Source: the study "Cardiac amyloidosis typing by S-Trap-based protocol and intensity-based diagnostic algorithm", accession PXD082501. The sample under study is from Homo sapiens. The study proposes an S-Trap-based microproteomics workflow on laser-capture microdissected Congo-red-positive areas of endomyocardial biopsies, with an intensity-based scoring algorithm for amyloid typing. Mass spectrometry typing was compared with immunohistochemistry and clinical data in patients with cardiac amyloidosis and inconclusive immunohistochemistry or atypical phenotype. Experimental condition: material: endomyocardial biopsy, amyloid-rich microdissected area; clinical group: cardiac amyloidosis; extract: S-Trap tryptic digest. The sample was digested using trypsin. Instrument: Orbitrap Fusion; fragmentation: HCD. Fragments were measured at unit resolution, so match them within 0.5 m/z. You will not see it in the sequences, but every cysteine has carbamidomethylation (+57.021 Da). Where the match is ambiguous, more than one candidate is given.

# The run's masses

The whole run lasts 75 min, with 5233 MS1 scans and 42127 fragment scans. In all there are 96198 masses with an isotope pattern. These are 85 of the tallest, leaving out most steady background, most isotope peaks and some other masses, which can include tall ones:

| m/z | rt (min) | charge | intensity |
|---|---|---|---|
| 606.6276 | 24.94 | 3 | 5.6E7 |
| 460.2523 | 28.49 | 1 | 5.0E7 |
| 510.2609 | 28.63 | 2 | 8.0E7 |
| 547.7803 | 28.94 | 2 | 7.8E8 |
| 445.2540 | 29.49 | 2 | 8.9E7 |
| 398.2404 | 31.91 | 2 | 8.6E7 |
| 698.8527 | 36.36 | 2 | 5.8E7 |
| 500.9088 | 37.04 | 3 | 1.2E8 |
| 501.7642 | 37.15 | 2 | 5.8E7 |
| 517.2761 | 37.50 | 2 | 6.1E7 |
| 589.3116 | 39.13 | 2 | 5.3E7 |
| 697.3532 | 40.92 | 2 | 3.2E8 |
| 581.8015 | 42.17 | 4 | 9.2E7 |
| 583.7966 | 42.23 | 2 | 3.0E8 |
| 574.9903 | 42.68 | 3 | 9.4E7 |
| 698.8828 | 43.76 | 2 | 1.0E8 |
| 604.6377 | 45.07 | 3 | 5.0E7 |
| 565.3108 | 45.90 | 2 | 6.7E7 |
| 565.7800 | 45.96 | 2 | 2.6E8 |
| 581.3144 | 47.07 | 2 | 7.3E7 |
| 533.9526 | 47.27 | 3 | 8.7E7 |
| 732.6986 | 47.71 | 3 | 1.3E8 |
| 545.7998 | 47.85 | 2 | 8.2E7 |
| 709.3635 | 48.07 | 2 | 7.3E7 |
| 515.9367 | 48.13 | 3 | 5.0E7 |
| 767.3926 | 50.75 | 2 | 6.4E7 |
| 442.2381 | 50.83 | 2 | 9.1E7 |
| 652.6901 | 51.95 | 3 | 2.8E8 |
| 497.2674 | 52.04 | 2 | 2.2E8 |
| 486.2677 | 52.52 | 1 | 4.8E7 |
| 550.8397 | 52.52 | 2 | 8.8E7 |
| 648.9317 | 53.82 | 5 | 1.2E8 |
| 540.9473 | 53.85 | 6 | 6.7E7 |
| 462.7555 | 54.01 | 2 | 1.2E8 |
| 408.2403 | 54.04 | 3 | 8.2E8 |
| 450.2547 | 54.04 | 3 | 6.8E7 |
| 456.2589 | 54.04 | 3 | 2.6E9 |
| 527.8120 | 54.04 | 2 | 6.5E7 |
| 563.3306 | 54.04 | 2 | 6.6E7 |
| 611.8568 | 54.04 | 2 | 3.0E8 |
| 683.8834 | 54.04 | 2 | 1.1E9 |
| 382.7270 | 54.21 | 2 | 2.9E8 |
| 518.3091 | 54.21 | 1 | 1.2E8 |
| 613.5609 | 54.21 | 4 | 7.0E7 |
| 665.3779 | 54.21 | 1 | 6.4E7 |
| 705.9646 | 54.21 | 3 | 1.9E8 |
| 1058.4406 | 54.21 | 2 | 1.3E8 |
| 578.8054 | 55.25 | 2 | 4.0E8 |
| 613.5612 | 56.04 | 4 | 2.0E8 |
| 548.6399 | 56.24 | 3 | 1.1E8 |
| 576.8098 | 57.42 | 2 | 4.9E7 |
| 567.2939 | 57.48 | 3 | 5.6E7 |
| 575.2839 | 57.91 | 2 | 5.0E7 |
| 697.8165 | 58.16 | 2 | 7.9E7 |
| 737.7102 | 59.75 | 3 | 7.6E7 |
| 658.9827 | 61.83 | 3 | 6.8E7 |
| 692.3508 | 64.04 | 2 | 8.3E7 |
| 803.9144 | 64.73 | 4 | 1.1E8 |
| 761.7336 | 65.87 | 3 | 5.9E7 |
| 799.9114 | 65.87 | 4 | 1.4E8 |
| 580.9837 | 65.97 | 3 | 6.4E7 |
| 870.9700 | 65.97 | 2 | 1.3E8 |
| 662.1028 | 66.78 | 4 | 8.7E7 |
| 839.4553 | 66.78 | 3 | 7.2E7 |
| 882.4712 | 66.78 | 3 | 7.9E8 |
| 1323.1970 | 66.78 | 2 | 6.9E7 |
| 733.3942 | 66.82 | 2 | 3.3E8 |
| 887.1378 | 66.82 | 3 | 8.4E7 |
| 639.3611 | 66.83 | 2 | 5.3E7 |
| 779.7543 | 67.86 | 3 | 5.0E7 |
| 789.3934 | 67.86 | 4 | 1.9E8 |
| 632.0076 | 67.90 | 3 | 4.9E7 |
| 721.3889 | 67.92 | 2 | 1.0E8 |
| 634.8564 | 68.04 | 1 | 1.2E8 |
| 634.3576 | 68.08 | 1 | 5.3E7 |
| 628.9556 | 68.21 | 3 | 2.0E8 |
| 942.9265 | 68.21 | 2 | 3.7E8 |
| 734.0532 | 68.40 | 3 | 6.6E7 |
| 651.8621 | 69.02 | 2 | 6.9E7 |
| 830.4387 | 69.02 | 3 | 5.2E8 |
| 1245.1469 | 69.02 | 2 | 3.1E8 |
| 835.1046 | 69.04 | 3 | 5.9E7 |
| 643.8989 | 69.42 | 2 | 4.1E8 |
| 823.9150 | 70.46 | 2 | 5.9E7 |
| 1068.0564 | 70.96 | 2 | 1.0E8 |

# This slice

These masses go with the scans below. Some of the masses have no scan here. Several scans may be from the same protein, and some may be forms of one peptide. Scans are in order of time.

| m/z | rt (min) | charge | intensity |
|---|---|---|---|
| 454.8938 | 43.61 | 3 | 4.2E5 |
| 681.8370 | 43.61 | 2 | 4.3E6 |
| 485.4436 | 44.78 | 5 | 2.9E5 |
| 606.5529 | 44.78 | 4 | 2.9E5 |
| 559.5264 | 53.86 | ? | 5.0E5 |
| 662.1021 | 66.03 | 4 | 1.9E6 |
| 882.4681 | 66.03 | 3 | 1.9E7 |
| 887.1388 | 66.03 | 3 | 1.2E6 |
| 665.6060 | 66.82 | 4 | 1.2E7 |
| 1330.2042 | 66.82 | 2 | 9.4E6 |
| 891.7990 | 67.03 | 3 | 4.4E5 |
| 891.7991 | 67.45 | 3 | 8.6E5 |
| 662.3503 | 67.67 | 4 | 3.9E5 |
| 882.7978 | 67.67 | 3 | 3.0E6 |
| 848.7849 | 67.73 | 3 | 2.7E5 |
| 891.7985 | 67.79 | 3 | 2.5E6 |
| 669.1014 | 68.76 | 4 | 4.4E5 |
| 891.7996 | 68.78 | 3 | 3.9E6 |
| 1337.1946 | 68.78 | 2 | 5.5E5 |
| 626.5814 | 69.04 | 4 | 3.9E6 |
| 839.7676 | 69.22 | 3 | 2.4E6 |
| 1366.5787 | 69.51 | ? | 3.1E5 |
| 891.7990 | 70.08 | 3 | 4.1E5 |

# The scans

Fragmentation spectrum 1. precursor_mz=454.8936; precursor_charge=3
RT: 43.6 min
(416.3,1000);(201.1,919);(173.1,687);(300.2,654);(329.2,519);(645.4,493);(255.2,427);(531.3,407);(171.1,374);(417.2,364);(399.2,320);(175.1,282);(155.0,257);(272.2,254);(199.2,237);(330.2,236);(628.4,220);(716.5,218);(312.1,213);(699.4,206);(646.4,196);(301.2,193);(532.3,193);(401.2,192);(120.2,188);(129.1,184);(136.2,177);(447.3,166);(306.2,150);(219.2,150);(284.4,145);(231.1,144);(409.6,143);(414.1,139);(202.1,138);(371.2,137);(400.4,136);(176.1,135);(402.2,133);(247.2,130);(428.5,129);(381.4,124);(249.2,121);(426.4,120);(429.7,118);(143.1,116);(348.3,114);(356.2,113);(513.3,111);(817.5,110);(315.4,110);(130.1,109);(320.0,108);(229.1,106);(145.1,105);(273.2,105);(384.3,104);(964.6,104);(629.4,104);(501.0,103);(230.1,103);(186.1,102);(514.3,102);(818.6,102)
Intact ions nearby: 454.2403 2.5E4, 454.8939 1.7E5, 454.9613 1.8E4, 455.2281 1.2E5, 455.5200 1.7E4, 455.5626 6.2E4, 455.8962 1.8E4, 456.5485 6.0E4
Call: AEVVFTANDSGPR
Estimated confidence: 0.99
Could also be: -
Fragment matches: 175.1 = y1, 329.2 = y3, 416.3 = y4, 531.3 = y5, 645.4 = y6, 716.5 = y7, 817.5 = y8, 964.6 = y9, 201.1 = b2, 300.2 = b3, 399.2 = b4, 255.2 = y2-NH3, 513.3 = y5-H2O, 699.4 = y7-NH3, 173.1 = a2, 272.2 = y2 or a3, 120.2 = imm. F, 417.2 = y4 iso1

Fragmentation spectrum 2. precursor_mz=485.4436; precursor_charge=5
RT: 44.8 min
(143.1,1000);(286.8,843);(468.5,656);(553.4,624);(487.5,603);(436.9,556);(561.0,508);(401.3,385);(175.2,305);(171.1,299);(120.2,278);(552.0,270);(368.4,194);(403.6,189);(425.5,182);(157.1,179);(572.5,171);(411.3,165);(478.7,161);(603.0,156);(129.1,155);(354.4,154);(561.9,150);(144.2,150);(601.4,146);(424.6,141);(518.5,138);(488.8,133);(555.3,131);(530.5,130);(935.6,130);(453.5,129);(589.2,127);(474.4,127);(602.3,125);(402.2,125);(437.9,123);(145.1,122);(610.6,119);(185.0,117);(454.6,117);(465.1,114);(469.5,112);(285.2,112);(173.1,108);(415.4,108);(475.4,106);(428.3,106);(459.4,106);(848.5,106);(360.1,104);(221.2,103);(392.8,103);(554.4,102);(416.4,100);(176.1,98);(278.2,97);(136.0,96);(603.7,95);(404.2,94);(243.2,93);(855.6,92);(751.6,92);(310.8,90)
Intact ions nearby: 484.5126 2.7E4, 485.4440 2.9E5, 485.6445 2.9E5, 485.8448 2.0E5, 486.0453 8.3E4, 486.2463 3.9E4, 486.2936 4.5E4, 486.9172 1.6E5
Call: GISPFHEHAEVVFTANDSGPRR
Estimated confidence: 0.99
Could also be: -
Fragment matches: 175.2 = y1, 428.3 = y3, 572.5 = y5, 286.8 = y5²⁺, 436.9 = y8²⁺, 487.5 = y9²⁺, 561.0 = y10²⁺, 610.6 = y11²⁺, 171.1 = b2, 453.5 = b8²⁺, 488.8 = b9²⁺, 553.4 = b10²⁺, 603.0 = b11²⁺, 411.3 = y3-NH3, 555.3 = y5-NH3, 143.1 = a2, 120.2 = imm. F

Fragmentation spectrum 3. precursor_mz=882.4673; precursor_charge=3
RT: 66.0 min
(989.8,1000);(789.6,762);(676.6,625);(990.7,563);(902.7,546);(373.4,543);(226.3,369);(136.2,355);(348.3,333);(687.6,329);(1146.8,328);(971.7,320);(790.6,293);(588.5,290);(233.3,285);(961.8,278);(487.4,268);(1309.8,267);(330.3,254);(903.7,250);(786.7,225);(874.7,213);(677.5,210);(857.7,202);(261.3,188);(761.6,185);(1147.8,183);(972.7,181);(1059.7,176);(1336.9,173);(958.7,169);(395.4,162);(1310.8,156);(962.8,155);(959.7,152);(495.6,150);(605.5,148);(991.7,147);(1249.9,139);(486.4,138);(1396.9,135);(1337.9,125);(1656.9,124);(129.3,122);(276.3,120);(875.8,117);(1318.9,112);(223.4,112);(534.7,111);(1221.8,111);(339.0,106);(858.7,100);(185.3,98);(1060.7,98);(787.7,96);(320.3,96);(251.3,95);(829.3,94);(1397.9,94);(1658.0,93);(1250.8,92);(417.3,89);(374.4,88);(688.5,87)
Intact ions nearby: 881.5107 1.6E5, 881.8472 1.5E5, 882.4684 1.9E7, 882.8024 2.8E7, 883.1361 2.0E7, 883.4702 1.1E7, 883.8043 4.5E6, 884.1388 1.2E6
Call: RYTIAALLSPYSYSTTAVVTNPKE
Estimated confidence: 0.99
Could also be: -
Fragment matches: 276.3 = y2, 373.4 = y3, 487.4 = y4, 588.5 = y5, 687.6 = y6, 786.7 = y7, 857.7 = y8, 958.7 = y9, 1059.7 = y10, 1146.8 = y11, 1309.8 = y12, 1396.9 = y13, 1656.9 = y15, 829.3 = y15²⁺, 320.3 = b2, 605.5 = b5, 676.6 = b6, 339.0 = b6²⁺, 789.6 = b7, 395.4 = b7²⁺, 902.7 = b8, 989.8 = b9, 495.6 = b9²⁺, 1336.9 = b12, 1318.9 = b12-H2O, 129.3 = a1, 761.6 = a7, 874.7 = a8, 961.8 = a9, 1221.8 = a11, 1249.9 = b11 or b23²⁺, 136.2 = imm. Y, 374.4 = y3 iso1, 677.5 = b6 iso1, 688.5 = y6 iso1, 787.7 = y7 iso1, 790.6 = b7 iso1, 858.7 = y8 iso1, 903.7 = b8 iso1, 990.7 = b9 iso1, 1060.7 = y10 iso1, 1147.8 = y11 iso1, 1310.8 = y12 iso1, 1337.9 = b12 iso1, 1397.9 = y13 iso1, 1658.0 = y15 iso1

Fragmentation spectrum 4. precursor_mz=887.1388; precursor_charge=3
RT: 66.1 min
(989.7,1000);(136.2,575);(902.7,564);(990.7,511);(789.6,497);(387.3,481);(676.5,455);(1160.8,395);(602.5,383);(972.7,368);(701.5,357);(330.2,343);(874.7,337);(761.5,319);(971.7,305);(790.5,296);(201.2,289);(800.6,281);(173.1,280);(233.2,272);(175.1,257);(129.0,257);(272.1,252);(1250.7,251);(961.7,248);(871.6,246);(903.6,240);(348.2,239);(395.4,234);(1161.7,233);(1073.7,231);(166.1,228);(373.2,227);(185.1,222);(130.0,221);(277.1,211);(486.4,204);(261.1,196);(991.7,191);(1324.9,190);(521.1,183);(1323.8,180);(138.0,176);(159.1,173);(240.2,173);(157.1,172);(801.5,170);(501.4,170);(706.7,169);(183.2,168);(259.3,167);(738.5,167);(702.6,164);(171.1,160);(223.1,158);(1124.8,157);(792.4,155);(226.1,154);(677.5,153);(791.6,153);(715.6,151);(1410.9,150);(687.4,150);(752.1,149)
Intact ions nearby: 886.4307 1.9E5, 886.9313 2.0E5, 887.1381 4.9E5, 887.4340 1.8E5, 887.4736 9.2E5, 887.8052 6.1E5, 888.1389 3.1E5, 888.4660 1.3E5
Relative to scan 3, this peptide measures about 14.01 Da heavier. Shared peaks include that scan's b6, b7, b7²⁺, b8 and b9. Moved by the same mass: that scan's y3 to 387.3, y4 to 501.4, y5 to 602.5, y6 to 701.5, y7 to 800.6.
Call: RYTIAALLSPYSYSTTAVVTNPK(me)E
Estimated confidence: 0.85
Could also be: -
Fragment matches: 387.3 = y3, 501.4 = y4, 602.5 = y5, 701.5 = y6, 800.6 = y7, 871.6 = y8, 972.7 = y9, 1073.7 = y10, 1160.8 = y11, 1323.8 = y12, 1410.9 = y13, 676.5 = b6, 789.6 = b7, 395.4 = b7²⁺, 902.7 = b8, 989.7 = b9, 874.7 = a8, 961.7 = a9, 136.2 = imm. Y, 677.5 = b6 iso1, 702.6 = y6 iso1, 790.5 = b7 iso1, 801.5 = y7 iso1, 903.6 = b8 iso1, 990.7 = b9 iso1, 1161.7 = y11 iso1

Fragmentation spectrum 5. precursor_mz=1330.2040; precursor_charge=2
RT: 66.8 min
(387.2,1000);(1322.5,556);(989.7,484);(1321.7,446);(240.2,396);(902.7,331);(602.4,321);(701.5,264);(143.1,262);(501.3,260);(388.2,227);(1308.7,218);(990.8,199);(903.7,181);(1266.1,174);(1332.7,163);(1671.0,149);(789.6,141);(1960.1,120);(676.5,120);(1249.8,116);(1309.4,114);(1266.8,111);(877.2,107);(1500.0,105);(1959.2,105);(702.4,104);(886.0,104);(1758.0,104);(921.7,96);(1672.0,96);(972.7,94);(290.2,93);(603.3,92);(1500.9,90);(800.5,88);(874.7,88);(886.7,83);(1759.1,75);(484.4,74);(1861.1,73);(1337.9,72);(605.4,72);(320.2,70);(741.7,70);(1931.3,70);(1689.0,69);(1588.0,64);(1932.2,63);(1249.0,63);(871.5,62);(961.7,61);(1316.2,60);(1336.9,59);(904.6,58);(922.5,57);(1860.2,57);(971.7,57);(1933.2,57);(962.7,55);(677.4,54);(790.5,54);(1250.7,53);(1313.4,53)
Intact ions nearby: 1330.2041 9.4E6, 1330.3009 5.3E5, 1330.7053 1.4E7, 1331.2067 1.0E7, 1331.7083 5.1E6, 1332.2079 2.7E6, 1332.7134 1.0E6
Same neutral mass as scan 4, in a different charge state. The peaks in common include scan 4's b8, b9, y3, y4, y5, y6, y7 and y8.
Call: RYTIAALLSPYSYSTTAVVTNPK(me)E
Estimated confidence: 0.80
Could also be: RYTIAALLSPYSYSTTAVVTNPKE(me), 0.10
The fragments leave the site open.
Fragment matches (first sequence): 290.2 = y2, 387.2 = y3, 501.3 = y4, 602.4 = y5, 701.5 = y6, 800.5 = y7, 871.5 = y8, 1671.0 = y15, 1758.0 = y16, 320.2 = b2, 605.4 = b5, 676.5 = b6, 789.6 = b7, 902.7 = b8, 989.7 = b9, 1249.8 = b11, 1336.9 = b12, 1500.0 = b13, 1860.2 = b17, 1959.2 = b18, 484.4 = y4-NH3, 971.7 = b9-H2O, 921.7 = b17-H2O²⁺, 874.7 = a8, 961.7 = a9, 972.7 = b9-NH3 or y9, 1321.7 = parent-H2O²⁺, 388.2 = y3 iso1, 603.3 = y5 iso1, 677.4 = b6 iso1, 702.4 = y6 iso1, 790.5 = b7 iso1, 903.7 = b8 iso1, 990.8 = b9 iso1, 1250.7 = b11 iso1, 1500.9 = b13 iso1, 1672.0 = y15 iso1, 1759.1 = y16 iso1, 1861.1 = b17 iso1, 1960.1 = b18 iso1

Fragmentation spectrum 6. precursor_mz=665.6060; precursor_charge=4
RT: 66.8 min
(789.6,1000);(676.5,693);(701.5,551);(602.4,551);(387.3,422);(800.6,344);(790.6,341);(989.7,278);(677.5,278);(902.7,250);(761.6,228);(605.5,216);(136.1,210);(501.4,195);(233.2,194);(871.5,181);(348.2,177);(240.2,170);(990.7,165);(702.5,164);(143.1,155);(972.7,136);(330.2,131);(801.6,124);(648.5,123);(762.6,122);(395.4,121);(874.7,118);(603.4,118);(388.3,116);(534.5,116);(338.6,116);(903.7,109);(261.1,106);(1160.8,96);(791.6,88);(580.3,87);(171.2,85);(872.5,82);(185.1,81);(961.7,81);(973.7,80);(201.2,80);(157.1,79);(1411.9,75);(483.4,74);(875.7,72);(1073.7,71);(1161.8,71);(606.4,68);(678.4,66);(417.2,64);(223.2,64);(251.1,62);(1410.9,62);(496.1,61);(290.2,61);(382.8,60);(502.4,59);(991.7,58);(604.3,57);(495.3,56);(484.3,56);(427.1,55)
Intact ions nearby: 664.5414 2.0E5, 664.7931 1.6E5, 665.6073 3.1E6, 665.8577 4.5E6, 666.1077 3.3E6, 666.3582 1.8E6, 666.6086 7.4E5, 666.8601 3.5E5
Same neutral mass as scan 4, at another charge. Shared peaks include that scan's y5, y6, y7, y8, y9, y10, y11 and y13.
Call: RYTIAALLSPYSYSTTAVVTNPK(me)E
Estimated confidence: 0.80
Could also be: RYTIAALLSPYSYSTTAVVTNPKE(me), 0.10
The fragments leave the site open.
Fragment matches (first sequence): 290.2 = y2, 387.3 = y3, 501.4 = y4, 602.4 = y5, 701.5 = y6, 800.6 = y7, 871.5 = y8, 972.7 = y9, 1073.7 = y10, 1160.8 = y11, 1410.9 = y13, 534.5 = b4, 605.5 = b5, 676.5 = b6, 789.6 = b7, 395.4 = b7²⁺, 902.7 = b8, 989.7 = b9, 495.3 = b9²⁺, 483.4 = y4-H2O, 648.5 = a6, 761.6 = a7, 874.7 = a8, 961.7 = a9, 136.1 = imm. Y, 388.3 = y3 iso1, 502.4 = y4 iso1, 603.4 = y5 iso1, 606.4 = b5 iso1, 677.5 = b6 iso1, 702.5 = y6 iso1, 790.6 = b7 iso1, 801.6 = y7 iso1, 872.5 = y8 iso1, 903.7 = b8 iso1, 973.7 = y9 iso1, 990.7 = b9 iso1

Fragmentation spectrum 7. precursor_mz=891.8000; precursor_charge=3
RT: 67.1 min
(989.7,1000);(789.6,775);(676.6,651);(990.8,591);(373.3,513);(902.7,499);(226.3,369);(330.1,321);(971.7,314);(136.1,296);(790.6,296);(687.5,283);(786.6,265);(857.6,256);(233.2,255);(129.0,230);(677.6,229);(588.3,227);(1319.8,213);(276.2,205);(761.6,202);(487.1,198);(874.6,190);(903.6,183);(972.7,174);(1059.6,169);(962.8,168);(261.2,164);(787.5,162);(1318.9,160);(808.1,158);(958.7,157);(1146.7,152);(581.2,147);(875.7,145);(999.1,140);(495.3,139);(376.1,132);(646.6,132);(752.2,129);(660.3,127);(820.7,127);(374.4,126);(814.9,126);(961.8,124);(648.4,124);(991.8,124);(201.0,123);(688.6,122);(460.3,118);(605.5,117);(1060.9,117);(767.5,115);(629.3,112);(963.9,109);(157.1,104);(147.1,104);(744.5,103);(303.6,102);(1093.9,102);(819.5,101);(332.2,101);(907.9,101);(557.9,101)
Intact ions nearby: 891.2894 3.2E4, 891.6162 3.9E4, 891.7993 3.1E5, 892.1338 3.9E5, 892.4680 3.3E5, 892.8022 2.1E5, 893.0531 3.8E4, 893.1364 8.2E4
Compared with scan 3, this peptide measures about 28.00 Da heavier. The peaks in common include scan 3's y3, y5, y6, y7, y8, y9, y10 and y11.
Call: RYTIAALLSPYS(fo)YSTTAVVTNPKE
Estimated confidence: 0.70
Could also be: RYTIAALLSPYSYS(fo)TTAVVTNPKE, 0.15
The fragments leave the site open.
Fragment matches (first sequence): 276.2 = y2, 373.3 = y3, 588.3 = y5, 687.5 = y6, 786.6 = y7, 857.6 = y8, 958.7 = y9, 1059.6 = y10, 1146.7 = y11, 605.5 = b5, 303.6 = b5²⁺, 676.6 = b6, 789.6 = b7, 902.7 = b8, 989.7 = b9, 495.3 = b9²⁺, 808.1 = b14²⁺, 971.7 = b9-H2O, 648.4 = a6, 761.6 = a7, 136.1 = imm. Y, 374.4 = y3 iso1, 677.6 = b6 iso1, 688.6 = y6 iso1, 787.5 = y7 iso1, 790.6 = b7 iso1, 903.6 = b8 iso1, 990.8 = b9 iso1

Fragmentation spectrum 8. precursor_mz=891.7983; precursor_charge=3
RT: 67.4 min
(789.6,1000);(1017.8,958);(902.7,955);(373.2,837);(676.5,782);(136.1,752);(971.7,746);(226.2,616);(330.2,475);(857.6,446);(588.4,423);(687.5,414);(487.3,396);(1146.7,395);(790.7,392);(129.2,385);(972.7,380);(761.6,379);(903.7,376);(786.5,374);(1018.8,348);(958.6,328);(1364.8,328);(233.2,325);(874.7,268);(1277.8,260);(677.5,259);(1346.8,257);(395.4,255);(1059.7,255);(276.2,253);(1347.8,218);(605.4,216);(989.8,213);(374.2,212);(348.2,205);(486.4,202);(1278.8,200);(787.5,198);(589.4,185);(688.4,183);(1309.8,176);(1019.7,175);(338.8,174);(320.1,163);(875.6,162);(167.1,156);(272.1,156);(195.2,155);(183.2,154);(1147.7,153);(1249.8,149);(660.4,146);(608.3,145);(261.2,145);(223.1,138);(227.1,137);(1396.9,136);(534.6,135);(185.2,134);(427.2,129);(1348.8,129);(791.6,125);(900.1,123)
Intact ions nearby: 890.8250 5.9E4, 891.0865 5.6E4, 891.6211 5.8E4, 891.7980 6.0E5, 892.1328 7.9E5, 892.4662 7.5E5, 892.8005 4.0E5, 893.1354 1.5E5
Call: RYTIAALLSPYS(fo)YSTTAVVTNPKE
Estimated confidence: 0.45
Could also be: RYTIAALLS(fo)PYSYSTTAVVTNPKE, 0.40
The fragments leave the site open.
Fragment matches (first sequence): 276.2 = y2, 373.2 = y3, 487.3 = y4, 588.4 = y5, 687.5 = y6, 786.5 = y7, 857.6 = y8, 958.6 = y9, 1059.7 = y10, 1146.7 = y11, 1309.8 = y12, 320.1 = b2, 605.4 = b5, 676.5 = b6, 338.8 = b6²⁺, 789.6 = b7, 395.4 = b7²⁺, 902.7 = b8, 1249.8 = b11, 1364.8 = b12, 971.7 = b9-H2O, 1346.8 = b12-H2O, 900.1 = b16-H2O²⁺, 129.2 = a1, 761.6 = a7, 136.1 = imm. Y, 374.2 = y3 iso1, 589.4 = y5 iso1, 677.5 = b6 iso1, 688.4 = y6 iso1, 787.5 = y7 iso1, 790.7 = b7 iso1, 903.7 = b8 iso1, 972.7 = b9-H2O iso1, 1147.7 = y11 iso1, 1347.8 = b12-H2O iso1

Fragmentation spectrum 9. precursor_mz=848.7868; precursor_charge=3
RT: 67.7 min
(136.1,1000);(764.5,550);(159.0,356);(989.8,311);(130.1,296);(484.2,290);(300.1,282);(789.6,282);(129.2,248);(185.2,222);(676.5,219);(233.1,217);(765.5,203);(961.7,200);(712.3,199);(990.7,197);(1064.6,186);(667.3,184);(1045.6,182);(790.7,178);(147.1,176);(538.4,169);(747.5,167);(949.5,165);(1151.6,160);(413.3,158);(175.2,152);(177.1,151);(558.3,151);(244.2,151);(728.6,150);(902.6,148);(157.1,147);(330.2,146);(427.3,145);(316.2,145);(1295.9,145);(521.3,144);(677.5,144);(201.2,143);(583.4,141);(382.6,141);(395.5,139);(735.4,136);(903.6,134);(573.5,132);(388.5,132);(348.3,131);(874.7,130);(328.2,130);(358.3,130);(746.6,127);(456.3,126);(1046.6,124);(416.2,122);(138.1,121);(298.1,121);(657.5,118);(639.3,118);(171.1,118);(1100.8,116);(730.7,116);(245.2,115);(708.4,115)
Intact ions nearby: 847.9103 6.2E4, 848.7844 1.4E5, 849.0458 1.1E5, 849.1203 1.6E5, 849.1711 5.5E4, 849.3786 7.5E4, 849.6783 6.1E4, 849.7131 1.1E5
Call: RYTIAALLSPYSYS(fo)TTAVVTNPK
Estimated confidence: 0.40
Could also be: RYTIAALLSPYSYST(fo)TAVVTNPK, 0.15; RYTIAALLSPYSYSTT(fo)AVVTNPK, 0.15; RYTIAALLS(fo)PYSYSTTAVVTNPK, 0.10
The fragments leave the site open.
Fragment matches (first sequence): 147.1 = y1, 244.2 = y2, 358.3 = y3, 558.3 = y5, 657.5 = y6, 728.6 = y7, 1045.6 = y10, 1295.9 = y12, 676.5 = b6, 789.6 = b7, 395.5 = b7²⁺, 902.6 = b8, 989.8 = b9, 1151.6 = b21²⁺, 130.1 = y1-NH3, 129.2 = a1 or y1-H2O, 961.7 = a9 or y18-H2O²⁺, 136.1 = imm. Y, 790.7 = b7 iso1, 990.7 = b9 iso1, 1046.6 = y10 iso1

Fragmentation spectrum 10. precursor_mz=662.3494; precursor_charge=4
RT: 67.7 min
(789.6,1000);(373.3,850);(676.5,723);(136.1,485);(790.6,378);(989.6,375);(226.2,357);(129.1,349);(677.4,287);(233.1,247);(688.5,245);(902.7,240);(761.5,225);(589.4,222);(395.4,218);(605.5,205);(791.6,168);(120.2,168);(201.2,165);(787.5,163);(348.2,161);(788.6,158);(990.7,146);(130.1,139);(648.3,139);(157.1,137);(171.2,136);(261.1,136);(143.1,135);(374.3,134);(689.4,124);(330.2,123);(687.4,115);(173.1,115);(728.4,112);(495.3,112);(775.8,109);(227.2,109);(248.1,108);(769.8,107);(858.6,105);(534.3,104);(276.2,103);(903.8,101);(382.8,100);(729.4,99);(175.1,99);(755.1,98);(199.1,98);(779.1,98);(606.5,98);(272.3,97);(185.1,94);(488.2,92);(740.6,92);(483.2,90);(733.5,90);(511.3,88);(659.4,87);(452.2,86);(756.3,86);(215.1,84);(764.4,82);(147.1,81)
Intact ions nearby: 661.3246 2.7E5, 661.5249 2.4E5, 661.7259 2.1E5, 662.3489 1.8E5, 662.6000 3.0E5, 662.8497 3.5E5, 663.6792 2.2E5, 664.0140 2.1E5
Compared with scan 3, the neutral mass is about 0.99 Da heavier. Recurring here: scan 3's b6, b7, b7²⁺, b8, b9, b9²⁺, y2 and y3.
Call: RYTIAALLSPYSYSTTAVVTN(deam)PKE
Estimated confidence: 0.98
Could also be: -
Fragment matches: 276.2 = y2, 373.3 = y3, 488.2 = y4, 589.4 = y5, 688.5 = y6, 787.5 = y7, 858.6 = y8, 605.5 = b5, 676.5 = b6, 789.6 = b7, 395.4 = b7²⁺, 902.7 = b8, 989.6 = b9, 495.3 = b9²⁺, 129.1 = a1, 761.5 = a7, 136.1 = imm. Y, 374.3 = y3 iso1, 606.5 = b5 iso1, 677.4 = b6 iso1, 689.4 = y6 iso1, 790.6 = b7 iso1, 903.8 = b8 iso1, 990.7 = b9 iso1

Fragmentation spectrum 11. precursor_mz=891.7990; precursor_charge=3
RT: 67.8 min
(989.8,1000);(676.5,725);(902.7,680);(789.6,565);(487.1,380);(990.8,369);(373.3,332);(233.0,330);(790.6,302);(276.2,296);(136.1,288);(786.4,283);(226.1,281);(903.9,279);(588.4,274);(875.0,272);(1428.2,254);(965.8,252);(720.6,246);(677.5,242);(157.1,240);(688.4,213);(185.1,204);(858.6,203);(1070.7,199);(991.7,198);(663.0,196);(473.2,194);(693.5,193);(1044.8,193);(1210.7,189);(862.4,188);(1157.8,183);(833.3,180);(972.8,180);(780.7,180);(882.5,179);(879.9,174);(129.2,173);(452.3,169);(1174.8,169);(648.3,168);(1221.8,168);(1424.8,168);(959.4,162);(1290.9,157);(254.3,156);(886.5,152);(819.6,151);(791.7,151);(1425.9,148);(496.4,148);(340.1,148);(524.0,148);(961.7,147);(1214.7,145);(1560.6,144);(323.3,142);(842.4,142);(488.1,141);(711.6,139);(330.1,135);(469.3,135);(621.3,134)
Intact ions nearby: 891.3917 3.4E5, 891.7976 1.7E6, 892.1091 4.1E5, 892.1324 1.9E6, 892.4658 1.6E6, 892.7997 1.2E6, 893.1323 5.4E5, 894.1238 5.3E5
Call: RYTIAALLSPYSYS(fo)TTAVVTNPKE
Estimated confidence: 0.45
Could also be: RYTIAALLSPYSYST(fo)TAVVTNPKE, 0.20; RYTIAALLSPYSYSTT(fo)AVVTNPKE, 0.15; RYTIAALLSPYS(fo)YSTTAVVTNPKE, 0.10
The fragments leave the site open.
Fragment matches (first sequence): 276.2 = y2, 373.3 = y3, 588.4 = y5, 1174.8 = y11, 1424.8 = y13, 886.5 = y16²⁺, 1070.7 = y20²⁺, 676.5 = b6, 789.6 = b7, 902.7 = b8, 989.8 = b9, 858.6 = b15²⁺, 469.3 = y4-H2O, 129.2 = a1, 961.7 = a9, 1221.8 = a11, 136.1 = imm. Y, 677.5 = b6 iso1, 790.6 = b7 iso1, 903.9 = b8 iso1, 990.8 = b9 iso1, 1425.9 = y13 iso1

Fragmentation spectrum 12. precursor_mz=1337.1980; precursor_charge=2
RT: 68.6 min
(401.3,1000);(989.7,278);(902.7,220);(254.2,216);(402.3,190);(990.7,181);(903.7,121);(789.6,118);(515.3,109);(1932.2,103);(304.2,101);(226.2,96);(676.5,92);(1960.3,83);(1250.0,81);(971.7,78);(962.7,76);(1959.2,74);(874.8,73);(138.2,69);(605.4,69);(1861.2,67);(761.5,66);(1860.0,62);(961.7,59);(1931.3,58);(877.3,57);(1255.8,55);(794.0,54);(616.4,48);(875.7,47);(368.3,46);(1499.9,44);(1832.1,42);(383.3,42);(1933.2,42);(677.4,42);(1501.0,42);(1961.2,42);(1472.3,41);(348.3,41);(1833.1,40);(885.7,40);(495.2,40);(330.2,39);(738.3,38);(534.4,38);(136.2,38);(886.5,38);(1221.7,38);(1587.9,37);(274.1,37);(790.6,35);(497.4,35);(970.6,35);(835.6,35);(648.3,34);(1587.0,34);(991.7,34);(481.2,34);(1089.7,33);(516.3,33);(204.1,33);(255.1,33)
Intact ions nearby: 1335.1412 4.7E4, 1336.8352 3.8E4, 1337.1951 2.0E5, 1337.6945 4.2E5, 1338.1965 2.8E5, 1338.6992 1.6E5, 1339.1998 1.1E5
Relative to scan 3, the neutral mass is about 28.00 Da heavier. The peaks in common include that scan's b5, b6, b7, b8 and b9. Shifted by that mass: scan 3's y2 to 304.2, y3 to 401.3, y4 to 515.3, y5 to 616.4.
Call: RYTIAALLSPYSYSTTAVVTNPK(fo)E
Estimated confidence: 0.90
Could also be: -
Fragment matches: 304.2 = y2, 401.3 = y3, 515.3 = y4, 616.4 = y5, 1587.9 = y14, 534.4 = b4, 605.4 = b5, 676.5 = b6, 789.6 = b7, 902.7 = b8, 989.7 = b9, 1250.0 = b11, 1499.9 = b13, 1587.0 = b14, 1860.0 = b17, 1959.2 = b18, 383.3 = y3-H2O, 497.4 = y4-H2O, 971.7 = b9-H2O, 761.5 = a7, 874.8 = a8, 961.7 = a9, 1832.1 = a17, 136.2 = imm. Y, 402.3 = y3 iso1, 677.4 = b6 iso1, 790.6 = b7 iso1, 903.7 = b8 iso1, 990.7 = b9 iso1, 1501.0 = b13 iso1, 1861.2 = b17 iso1, 1960.3 = b18 iso1

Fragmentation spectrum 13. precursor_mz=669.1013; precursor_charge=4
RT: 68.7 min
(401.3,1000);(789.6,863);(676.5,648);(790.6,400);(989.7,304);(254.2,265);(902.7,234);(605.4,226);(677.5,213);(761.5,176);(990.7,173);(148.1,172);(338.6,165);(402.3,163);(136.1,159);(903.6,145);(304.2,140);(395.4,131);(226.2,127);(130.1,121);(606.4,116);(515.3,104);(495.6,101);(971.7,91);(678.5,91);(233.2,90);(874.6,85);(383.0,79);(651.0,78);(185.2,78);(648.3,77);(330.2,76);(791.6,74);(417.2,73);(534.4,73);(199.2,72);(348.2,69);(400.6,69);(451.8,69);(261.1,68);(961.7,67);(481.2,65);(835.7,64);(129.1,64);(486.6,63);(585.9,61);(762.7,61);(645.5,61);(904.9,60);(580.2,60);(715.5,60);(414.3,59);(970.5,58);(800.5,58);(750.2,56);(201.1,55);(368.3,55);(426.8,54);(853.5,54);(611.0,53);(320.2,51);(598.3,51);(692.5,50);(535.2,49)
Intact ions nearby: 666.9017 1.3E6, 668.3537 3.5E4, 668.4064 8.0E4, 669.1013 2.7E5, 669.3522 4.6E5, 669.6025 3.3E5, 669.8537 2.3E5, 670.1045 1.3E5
Same neutral mass as scan 12, in a different charge state and at about the same time. Recurring here: scan 12's b5, b6, b7, b8, b9, y2, y3 and y4.
Call: RYTIAALLSPYSYSTTAVVTNPK(fo)E
Estimated confidence: 0.90
Could also be: -
Fragment matches: 148.1 = y1, 304.2 = y2, 401.3 = y3, 201.1 = y3²⁺, 515.3 = y4, 715.5 = y6, 320.2 = b2, 534.4 = b4, 605.4 = b5, 676.5 = b6, 789.6 = b7, 395.4 = b7²⁺, 902.7 = b8, 989.7 = b9, 495.6 = b9²⁺, 130.1 = y1-H2O, 598.3 = y5-H2O, 761.5 = a7, 874.6 = a8, 961.7 = a9, 136.1 = imm. Y, 402.3 = y3 iso1, 606.4 = b5 iso1, 677.5 = b6 iso1, 790.6 = b7 iso1, 903.6 = b8 iso1, 990.7 = b9 iso1

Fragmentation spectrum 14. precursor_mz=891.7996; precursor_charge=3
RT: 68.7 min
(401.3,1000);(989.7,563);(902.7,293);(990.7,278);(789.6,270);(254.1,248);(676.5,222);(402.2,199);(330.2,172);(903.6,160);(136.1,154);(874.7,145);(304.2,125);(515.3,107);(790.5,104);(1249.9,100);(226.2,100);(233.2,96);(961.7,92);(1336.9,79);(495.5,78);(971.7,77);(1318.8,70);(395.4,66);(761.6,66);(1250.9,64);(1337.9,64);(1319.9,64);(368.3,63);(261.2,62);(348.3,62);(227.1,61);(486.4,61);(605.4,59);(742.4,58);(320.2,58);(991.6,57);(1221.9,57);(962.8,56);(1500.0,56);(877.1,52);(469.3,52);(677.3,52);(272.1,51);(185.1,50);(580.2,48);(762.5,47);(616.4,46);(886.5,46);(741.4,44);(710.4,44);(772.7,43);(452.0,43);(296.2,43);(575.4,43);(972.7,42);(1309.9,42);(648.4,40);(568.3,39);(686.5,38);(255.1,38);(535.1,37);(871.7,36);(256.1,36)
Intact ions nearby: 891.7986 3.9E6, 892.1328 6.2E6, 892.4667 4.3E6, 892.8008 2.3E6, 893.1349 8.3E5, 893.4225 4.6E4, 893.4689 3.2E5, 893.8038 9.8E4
The same neutral mass as scan 13, at another charge and at about the same time. Recurring here: that scan's b7, b7²⁺, b8, b9, b9²⁺, y2, y3 and y4.
Call: RYTIAALLSPYSYSTTAVVTNPK(fo)E
Estimated confidence: 0.90
Could also be: -
Fragment matches: 304.2 = y2, 401.3 = y3, 515.3 = y4, 616.4 = y5, 320.2 = b2, 605.4 = b5, 676.5 = b6, 789.6 = b7, 395.4 = b7²⁺, 902.7 = b8, 452.0 = b8²⁺, 989.7 = b9, 495.5 = b9²⁺, 1249.9 = b11, 1336.9 = b12, 1500.0 = b13, 1318.8 = b12-H2O, 761.6 = a7, 874.7 = a8, 961.7 = a9, 136.1 = imm. Y, 402.2 = y3 iso1, 677.3 = b6 iso1, 790.5 = b7 iso1, 903.6 = b8 iso1, 990.7 = b9 iso1, 1250.9 = b11 iso1, 1319.9 = b12-H2O iso1

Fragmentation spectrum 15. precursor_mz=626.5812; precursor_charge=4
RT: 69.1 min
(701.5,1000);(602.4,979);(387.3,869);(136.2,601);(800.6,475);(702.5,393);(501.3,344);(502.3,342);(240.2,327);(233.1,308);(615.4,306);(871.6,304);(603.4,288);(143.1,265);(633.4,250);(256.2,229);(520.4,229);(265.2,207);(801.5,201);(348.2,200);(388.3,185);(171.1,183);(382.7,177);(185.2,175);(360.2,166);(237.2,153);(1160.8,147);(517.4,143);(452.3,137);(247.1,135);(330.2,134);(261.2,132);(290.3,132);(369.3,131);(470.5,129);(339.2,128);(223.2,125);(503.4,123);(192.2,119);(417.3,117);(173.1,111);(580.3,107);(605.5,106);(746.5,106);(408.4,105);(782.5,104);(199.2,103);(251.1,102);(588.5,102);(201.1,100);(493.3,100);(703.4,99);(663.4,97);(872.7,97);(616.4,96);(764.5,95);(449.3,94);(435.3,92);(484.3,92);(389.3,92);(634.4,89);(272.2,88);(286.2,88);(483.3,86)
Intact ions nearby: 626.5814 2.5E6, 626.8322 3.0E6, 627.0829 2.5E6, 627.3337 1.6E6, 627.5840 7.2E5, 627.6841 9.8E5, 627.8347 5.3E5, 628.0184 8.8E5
Against scan 4, the neutral mass is about 156.10 Da lighter. Shared peaks include scan 4's y3, y4, y5, y6, y7, y8 and y11. Shifted by that mass: scan 4's b6 to 520.4 (b5 here), b7 to 633.4 (b6 here), b8 to 746.5 (b7 here).
Call: YTIAALLSPYSYSTTAVVTNPK(me)E
Estimated confidence: 0.80
Could also be: YTIAALLSPYSYSTTAVVTNPKE(me), 0.10
The fragments leave the site open.
Fragment matches (first sequence): 290.3 = y2, 387.3 = y3, 501.3 = y4, 602.4 = y5, 701.5 = y6, 800.6 = y7, 871.6 = y8, 1160.8 = y11, 265.2 = b2, 449.3 = b4, 520.4 = b5, 633.4 = b6, 746.5 = b7, 369.3 = y3-H2O, 483.3 = y4-H2O, 484.3 = y4-NH3, 782.5 = y7-H2O, 247.1 = b2-H2O, 360.2 = b3-H2O, 615.4 = b6-H2O, 663.4 = b12-H2O²⁺, 237.2 = a2, 605.5 = a6, 136.2 = imm. Y, 388.3 = y3 iso1, 603.4 = y5 iso1, 616.4 = b6-H2O iso1, 634.4 = b6 iso1, 702.5 = y6 iso1, 801.5 = y7 iso1, 872.7 = y8 iso1

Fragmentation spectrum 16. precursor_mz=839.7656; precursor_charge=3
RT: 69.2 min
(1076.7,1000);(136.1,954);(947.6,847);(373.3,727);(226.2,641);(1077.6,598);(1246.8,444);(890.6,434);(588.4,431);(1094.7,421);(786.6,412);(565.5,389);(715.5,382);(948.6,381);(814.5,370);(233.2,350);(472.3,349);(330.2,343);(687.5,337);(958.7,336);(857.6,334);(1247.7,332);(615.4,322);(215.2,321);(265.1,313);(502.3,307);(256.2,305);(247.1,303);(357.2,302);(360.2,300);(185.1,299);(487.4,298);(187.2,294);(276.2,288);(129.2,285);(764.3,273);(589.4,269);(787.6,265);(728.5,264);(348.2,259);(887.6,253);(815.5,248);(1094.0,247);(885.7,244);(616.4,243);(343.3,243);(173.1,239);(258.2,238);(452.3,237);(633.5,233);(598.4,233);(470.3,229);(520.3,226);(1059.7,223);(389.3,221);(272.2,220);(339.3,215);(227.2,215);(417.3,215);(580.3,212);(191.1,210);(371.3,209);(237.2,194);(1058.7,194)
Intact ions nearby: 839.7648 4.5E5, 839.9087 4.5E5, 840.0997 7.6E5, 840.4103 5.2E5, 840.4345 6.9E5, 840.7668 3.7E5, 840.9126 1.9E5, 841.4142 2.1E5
Call: none found

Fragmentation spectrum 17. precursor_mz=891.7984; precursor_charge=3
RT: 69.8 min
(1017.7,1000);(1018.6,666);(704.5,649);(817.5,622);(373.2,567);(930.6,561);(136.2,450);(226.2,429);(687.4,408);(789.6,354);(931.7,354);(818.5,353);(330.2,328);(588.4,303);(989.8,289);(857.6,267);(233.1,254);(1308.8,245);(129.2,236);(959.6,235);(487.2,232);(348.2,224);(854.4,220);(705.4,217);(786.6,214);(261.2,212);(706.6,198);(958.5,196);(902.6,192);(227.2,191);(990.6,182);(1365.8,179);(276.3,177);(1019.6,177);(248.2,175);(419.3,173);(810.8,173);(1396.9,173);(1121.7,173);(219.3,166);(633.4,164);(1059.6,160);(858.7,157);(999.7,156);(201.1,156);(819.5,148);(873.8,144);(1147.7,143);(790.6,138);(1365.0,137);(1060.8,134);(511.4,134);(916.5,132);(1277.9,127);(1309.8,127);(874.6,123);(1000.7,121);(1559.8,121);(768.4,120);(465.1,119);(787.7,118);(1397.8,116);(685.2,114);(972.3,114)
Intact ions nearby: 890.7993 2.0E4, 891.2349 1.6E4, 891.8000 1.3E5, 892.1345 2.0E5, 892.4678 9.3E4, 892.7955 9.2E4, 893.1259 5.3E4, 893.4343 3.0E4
Against scan 3, this peptide measures about 27.99 Da heavier. The peaks in common include scan 3's y3, y5, y6, y7, y8, y9, y10 and y13. Moved by the same mass: scan 3's b2 to 348.2, b5 to 633.4, b6 to 704.5, b7 to 817.5, b8 to 930.6.
Call: (fo)-RYTIAALLSPYSYSTTAVVTNPKE
Estimated confidence: 0.65
Could also be: RYT(fo)IAALLSPYSYSTTAVVTNPKE, 0.20
The fragments leave the site open.
Fragment matches (first sequence): 276.3 = y2, 373.2 = y3, 588.4 = y5, 687.4 = y6, 786.6 = y7, 857.6 = y8, 958.5 = y9, 1059.6 = y10, 1396.9 = y13, 1559.8 = y14, 348.2 = b2, 633.4 = b5, 704.5 = b6, 817.5 = b7, 930.6 = b8, 1017.7 = b9, 1277.9 = b11, 768.4 = y7-H2O, 330.2 = b2-H2O, 999.7 = b9-H2O, 902.6 = a8, 136.2 = imm. Y, 705.4 = b6 iso1, 787.7 = y7 iso1, 818.5 = b7 iso1, 931.7 = b8 iso1, 1018.6 = b9 iso1, 1397.8 = y13 iso1

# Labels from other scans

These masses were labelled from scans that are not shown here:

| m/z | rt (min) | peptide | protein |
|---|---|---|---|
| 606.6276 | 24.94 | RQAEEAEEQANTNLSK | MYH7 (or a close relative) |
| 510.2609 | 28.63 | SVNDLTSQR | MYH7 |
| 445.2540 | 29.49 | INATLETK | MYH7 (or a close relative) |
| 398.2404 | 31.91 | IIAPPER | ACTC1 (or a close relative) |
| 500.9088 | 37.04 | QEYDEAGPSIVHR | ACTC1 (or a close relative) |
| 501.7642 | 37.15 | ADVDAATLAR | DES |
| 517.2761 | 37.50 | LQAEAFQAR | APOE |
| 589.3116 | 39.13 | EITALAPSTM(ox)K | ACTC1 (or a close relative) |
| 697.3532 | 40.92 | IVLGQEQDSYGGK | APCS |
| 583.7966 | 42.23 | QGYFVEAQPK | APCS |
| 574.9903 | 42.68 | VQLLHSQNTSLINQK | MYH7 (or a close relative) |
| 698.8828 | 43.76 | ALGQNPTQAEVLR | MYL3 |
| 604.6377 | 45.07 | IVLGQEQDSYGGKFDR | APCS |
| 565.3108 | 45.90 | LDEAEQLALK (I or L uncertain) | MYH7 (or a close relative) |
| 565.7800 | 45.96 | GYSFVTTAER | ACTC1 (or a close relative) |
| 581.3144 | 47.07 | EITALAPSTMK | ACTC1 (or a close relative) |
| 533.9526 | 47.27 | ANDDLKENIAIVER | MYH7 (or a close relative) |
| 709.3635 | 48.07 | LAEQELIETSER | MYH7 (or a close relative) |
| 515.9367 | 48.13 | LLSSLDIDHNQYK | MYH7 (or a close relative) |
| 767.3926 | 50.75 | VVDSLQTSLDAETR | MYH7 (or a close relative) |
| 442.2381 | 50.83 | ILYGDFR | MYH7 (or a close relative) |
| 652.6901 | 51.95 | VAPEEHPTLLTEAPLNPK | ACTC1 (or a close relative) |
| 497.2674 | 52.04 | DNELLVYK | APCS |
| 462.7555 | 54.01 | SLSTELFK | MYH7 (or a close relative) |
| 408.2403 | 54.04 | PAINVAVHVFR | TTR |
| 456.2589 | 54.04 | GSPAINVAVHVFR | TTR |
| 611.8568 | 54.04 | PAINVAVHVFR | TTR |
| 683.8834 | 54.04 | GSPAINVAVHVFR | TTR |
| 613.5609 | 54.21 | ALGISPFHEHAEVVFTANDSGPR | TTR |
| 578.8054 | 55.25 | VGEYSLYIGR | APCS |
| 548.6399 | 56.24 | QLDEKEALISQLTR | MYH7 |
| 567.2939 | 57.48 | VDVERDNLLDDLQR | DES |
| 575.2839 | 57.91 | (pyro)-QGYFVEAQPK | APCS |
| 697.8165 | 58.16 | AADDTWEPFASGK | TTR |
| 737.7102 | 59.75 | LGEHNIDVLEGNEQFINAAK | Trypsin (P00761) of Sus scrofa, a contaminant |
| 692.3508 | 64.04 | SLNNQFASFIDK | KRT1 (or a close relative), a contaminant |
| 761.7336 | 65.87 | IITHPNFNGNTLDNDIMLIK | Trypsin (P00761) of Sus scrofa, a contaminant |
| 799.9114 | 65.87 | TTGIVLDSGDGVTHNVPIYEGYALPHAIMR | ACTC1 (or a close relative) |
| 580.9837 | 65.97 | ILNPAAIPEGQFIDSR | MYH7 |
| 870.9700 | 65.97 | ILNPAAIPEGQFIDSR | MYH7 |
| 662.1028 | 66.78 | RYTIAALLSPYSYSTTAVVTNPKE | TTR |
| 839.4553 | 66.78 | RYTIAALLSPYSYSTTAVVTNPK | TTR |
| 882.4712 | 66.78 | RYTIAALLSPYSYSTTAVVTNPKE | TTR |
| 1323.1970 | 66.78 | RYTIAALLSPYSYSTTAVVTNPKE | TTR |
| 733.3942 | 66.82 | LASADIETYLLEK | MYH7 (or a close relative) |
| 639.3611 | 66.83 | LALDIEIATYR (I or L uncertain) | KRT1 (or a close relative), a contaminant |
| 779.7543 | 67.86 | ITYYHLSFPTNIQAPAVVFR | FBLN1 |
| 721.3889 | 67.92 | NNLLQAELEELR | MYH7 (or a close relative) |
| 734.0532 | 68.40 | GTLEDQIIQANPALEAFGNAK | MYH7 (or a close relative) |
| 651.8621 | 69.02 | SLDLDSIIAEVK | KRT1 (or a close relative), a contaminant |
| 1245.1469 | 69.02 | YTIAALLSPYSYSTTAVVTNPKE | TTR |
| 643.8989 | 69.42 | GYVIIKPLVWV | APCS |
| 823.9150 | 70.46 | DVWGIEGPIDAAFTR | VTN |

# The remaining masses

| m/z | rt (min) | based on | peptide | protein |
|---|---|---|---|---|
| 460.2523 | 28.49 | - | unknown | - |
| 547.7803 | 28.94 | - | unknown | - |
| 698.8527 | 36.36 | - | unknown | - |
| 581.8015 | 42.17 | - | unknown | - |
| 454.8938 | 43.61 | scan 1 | AEVVFTANDSGPR | TTR |
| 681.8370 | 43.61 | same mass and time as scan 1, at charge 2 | AEVVFTANDSGPR | TTR |
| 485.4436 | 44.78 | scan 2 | GISPFHEHAEVVFTANDSGPRR | TTR |
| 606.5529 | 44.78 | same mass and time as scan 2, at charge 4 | GISPFHEHAEVVFTANDSGPRR | TTR |
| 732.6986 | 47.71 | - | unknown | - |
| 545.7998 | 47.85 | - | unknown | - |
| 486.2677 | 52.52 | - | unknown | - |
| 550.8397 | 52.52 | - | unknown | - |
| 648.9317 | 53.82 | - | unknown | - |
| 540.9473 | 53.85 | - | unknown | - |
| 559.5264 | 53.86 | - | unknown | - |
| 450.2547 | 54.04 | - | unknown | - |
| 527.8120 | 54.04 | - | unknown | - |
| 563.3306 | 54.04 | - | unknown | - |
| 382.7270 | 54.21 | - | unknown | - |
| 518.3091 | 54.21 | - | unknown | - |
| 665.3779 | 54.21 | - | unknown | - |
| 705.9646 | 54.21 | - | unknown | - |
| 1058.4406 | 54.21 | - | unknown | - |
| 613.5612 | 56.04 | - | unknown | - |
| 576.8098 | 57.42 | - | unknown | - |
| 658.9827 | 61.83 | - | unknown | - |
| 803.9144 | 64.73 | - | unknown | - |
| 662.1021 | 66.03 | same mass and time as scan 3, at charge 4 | RYTIAALLSPYSYSTTAVVTNPKE | TTR |
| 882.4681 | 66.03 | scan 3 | RYTIAALLSPYSYSTTAVVTNPKE | TTR |
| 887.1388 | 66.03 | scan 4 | RYTIAALLSPYSYSTTAVVTNPK(me)E | TTR |
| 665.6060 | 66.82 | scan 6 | RYTIAALLSPYSYSTTAVVTNPK(me)E (site uncertain) | TTR |
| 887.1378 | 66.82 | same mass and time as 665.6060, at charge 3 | RYTIAALLSPYSYSTTAVVTNPK(me)E (site uncertain) | TTR |
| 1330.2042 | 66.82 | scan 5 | RYTIAALLSPYSYSTTAVVTNPK(me)E (site uncertain) | TTR |
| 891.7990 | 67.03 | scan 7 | RYTIAALLSPYS(fo)YSTTAVVTNPKE (uncertain) | TTR, if the peptide is right |
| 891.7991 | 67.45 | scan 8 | RYTIAALLSPYS(fo)YSTTAVVTNPKE (site uncertain) | TTR |
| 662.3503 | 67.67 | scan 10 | RYTIAALLSPYSYSTTAVVTN(deam)PKE | TTR |
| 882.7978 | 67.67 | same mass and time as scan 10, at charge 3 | RYTIAALLSPYSYSTTAVVTN(deam)PKE | TTR |
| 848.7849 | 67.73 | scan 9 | RYTIAALLSPYSYS(fo)TTAVVTNPK (only a guess) | TTR, if the peptide is right |
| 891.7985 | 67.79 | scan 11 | RYTIAALLSPYSYS(fo)TTAVVTNPKE (site uncertain) | TTR |
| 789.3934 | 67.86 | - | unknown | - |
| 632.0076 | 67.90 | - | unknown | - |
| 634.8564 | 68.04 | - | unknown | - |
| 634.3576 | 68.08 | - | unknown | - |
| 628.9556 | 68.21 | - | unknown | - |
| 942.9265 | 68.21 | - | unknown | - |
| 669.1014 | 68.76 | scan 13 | RYTIAALLSPYSYSTTAVVTNPK(fo)E | TTR |
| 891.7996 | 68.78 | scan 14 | RYTIAALLSPYSYSTTAVVTNPK(fo)E | TTR |
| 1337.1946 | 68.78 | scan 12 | RYTIAALLSPYSYSTTAVVTNPK(fo)E | TTR |
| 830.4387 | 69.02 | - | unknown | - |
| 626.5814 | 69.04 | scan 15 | YTIAALLSPYSYSTTAVVTNPK(me)E (site uncertain) | TTR |
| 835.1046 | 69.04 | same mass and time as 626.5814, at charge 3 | YTIAALLSPYSYSTTAVVTNPK(me)E (site uncertain) | TTR |
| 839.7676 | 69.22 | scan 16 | unknown | - |
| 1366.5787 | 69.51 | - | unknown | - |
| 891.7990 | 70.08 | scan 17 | (fo)-RYTIAALLSPYSYSTTAVVTNPKE (site uncertain) | TTR |
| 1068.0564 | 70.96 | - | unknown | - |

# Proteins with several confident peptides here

- Scans 1, 2, 3, 4, 5, 6, 8, 10, 11, 12, 13, 14, 15 and 17: 4 peptides of Transthyretin (TTR, P02766). These scans cover residues 103-147 of its 147 residues. Scans 7 and 9 may belong here too.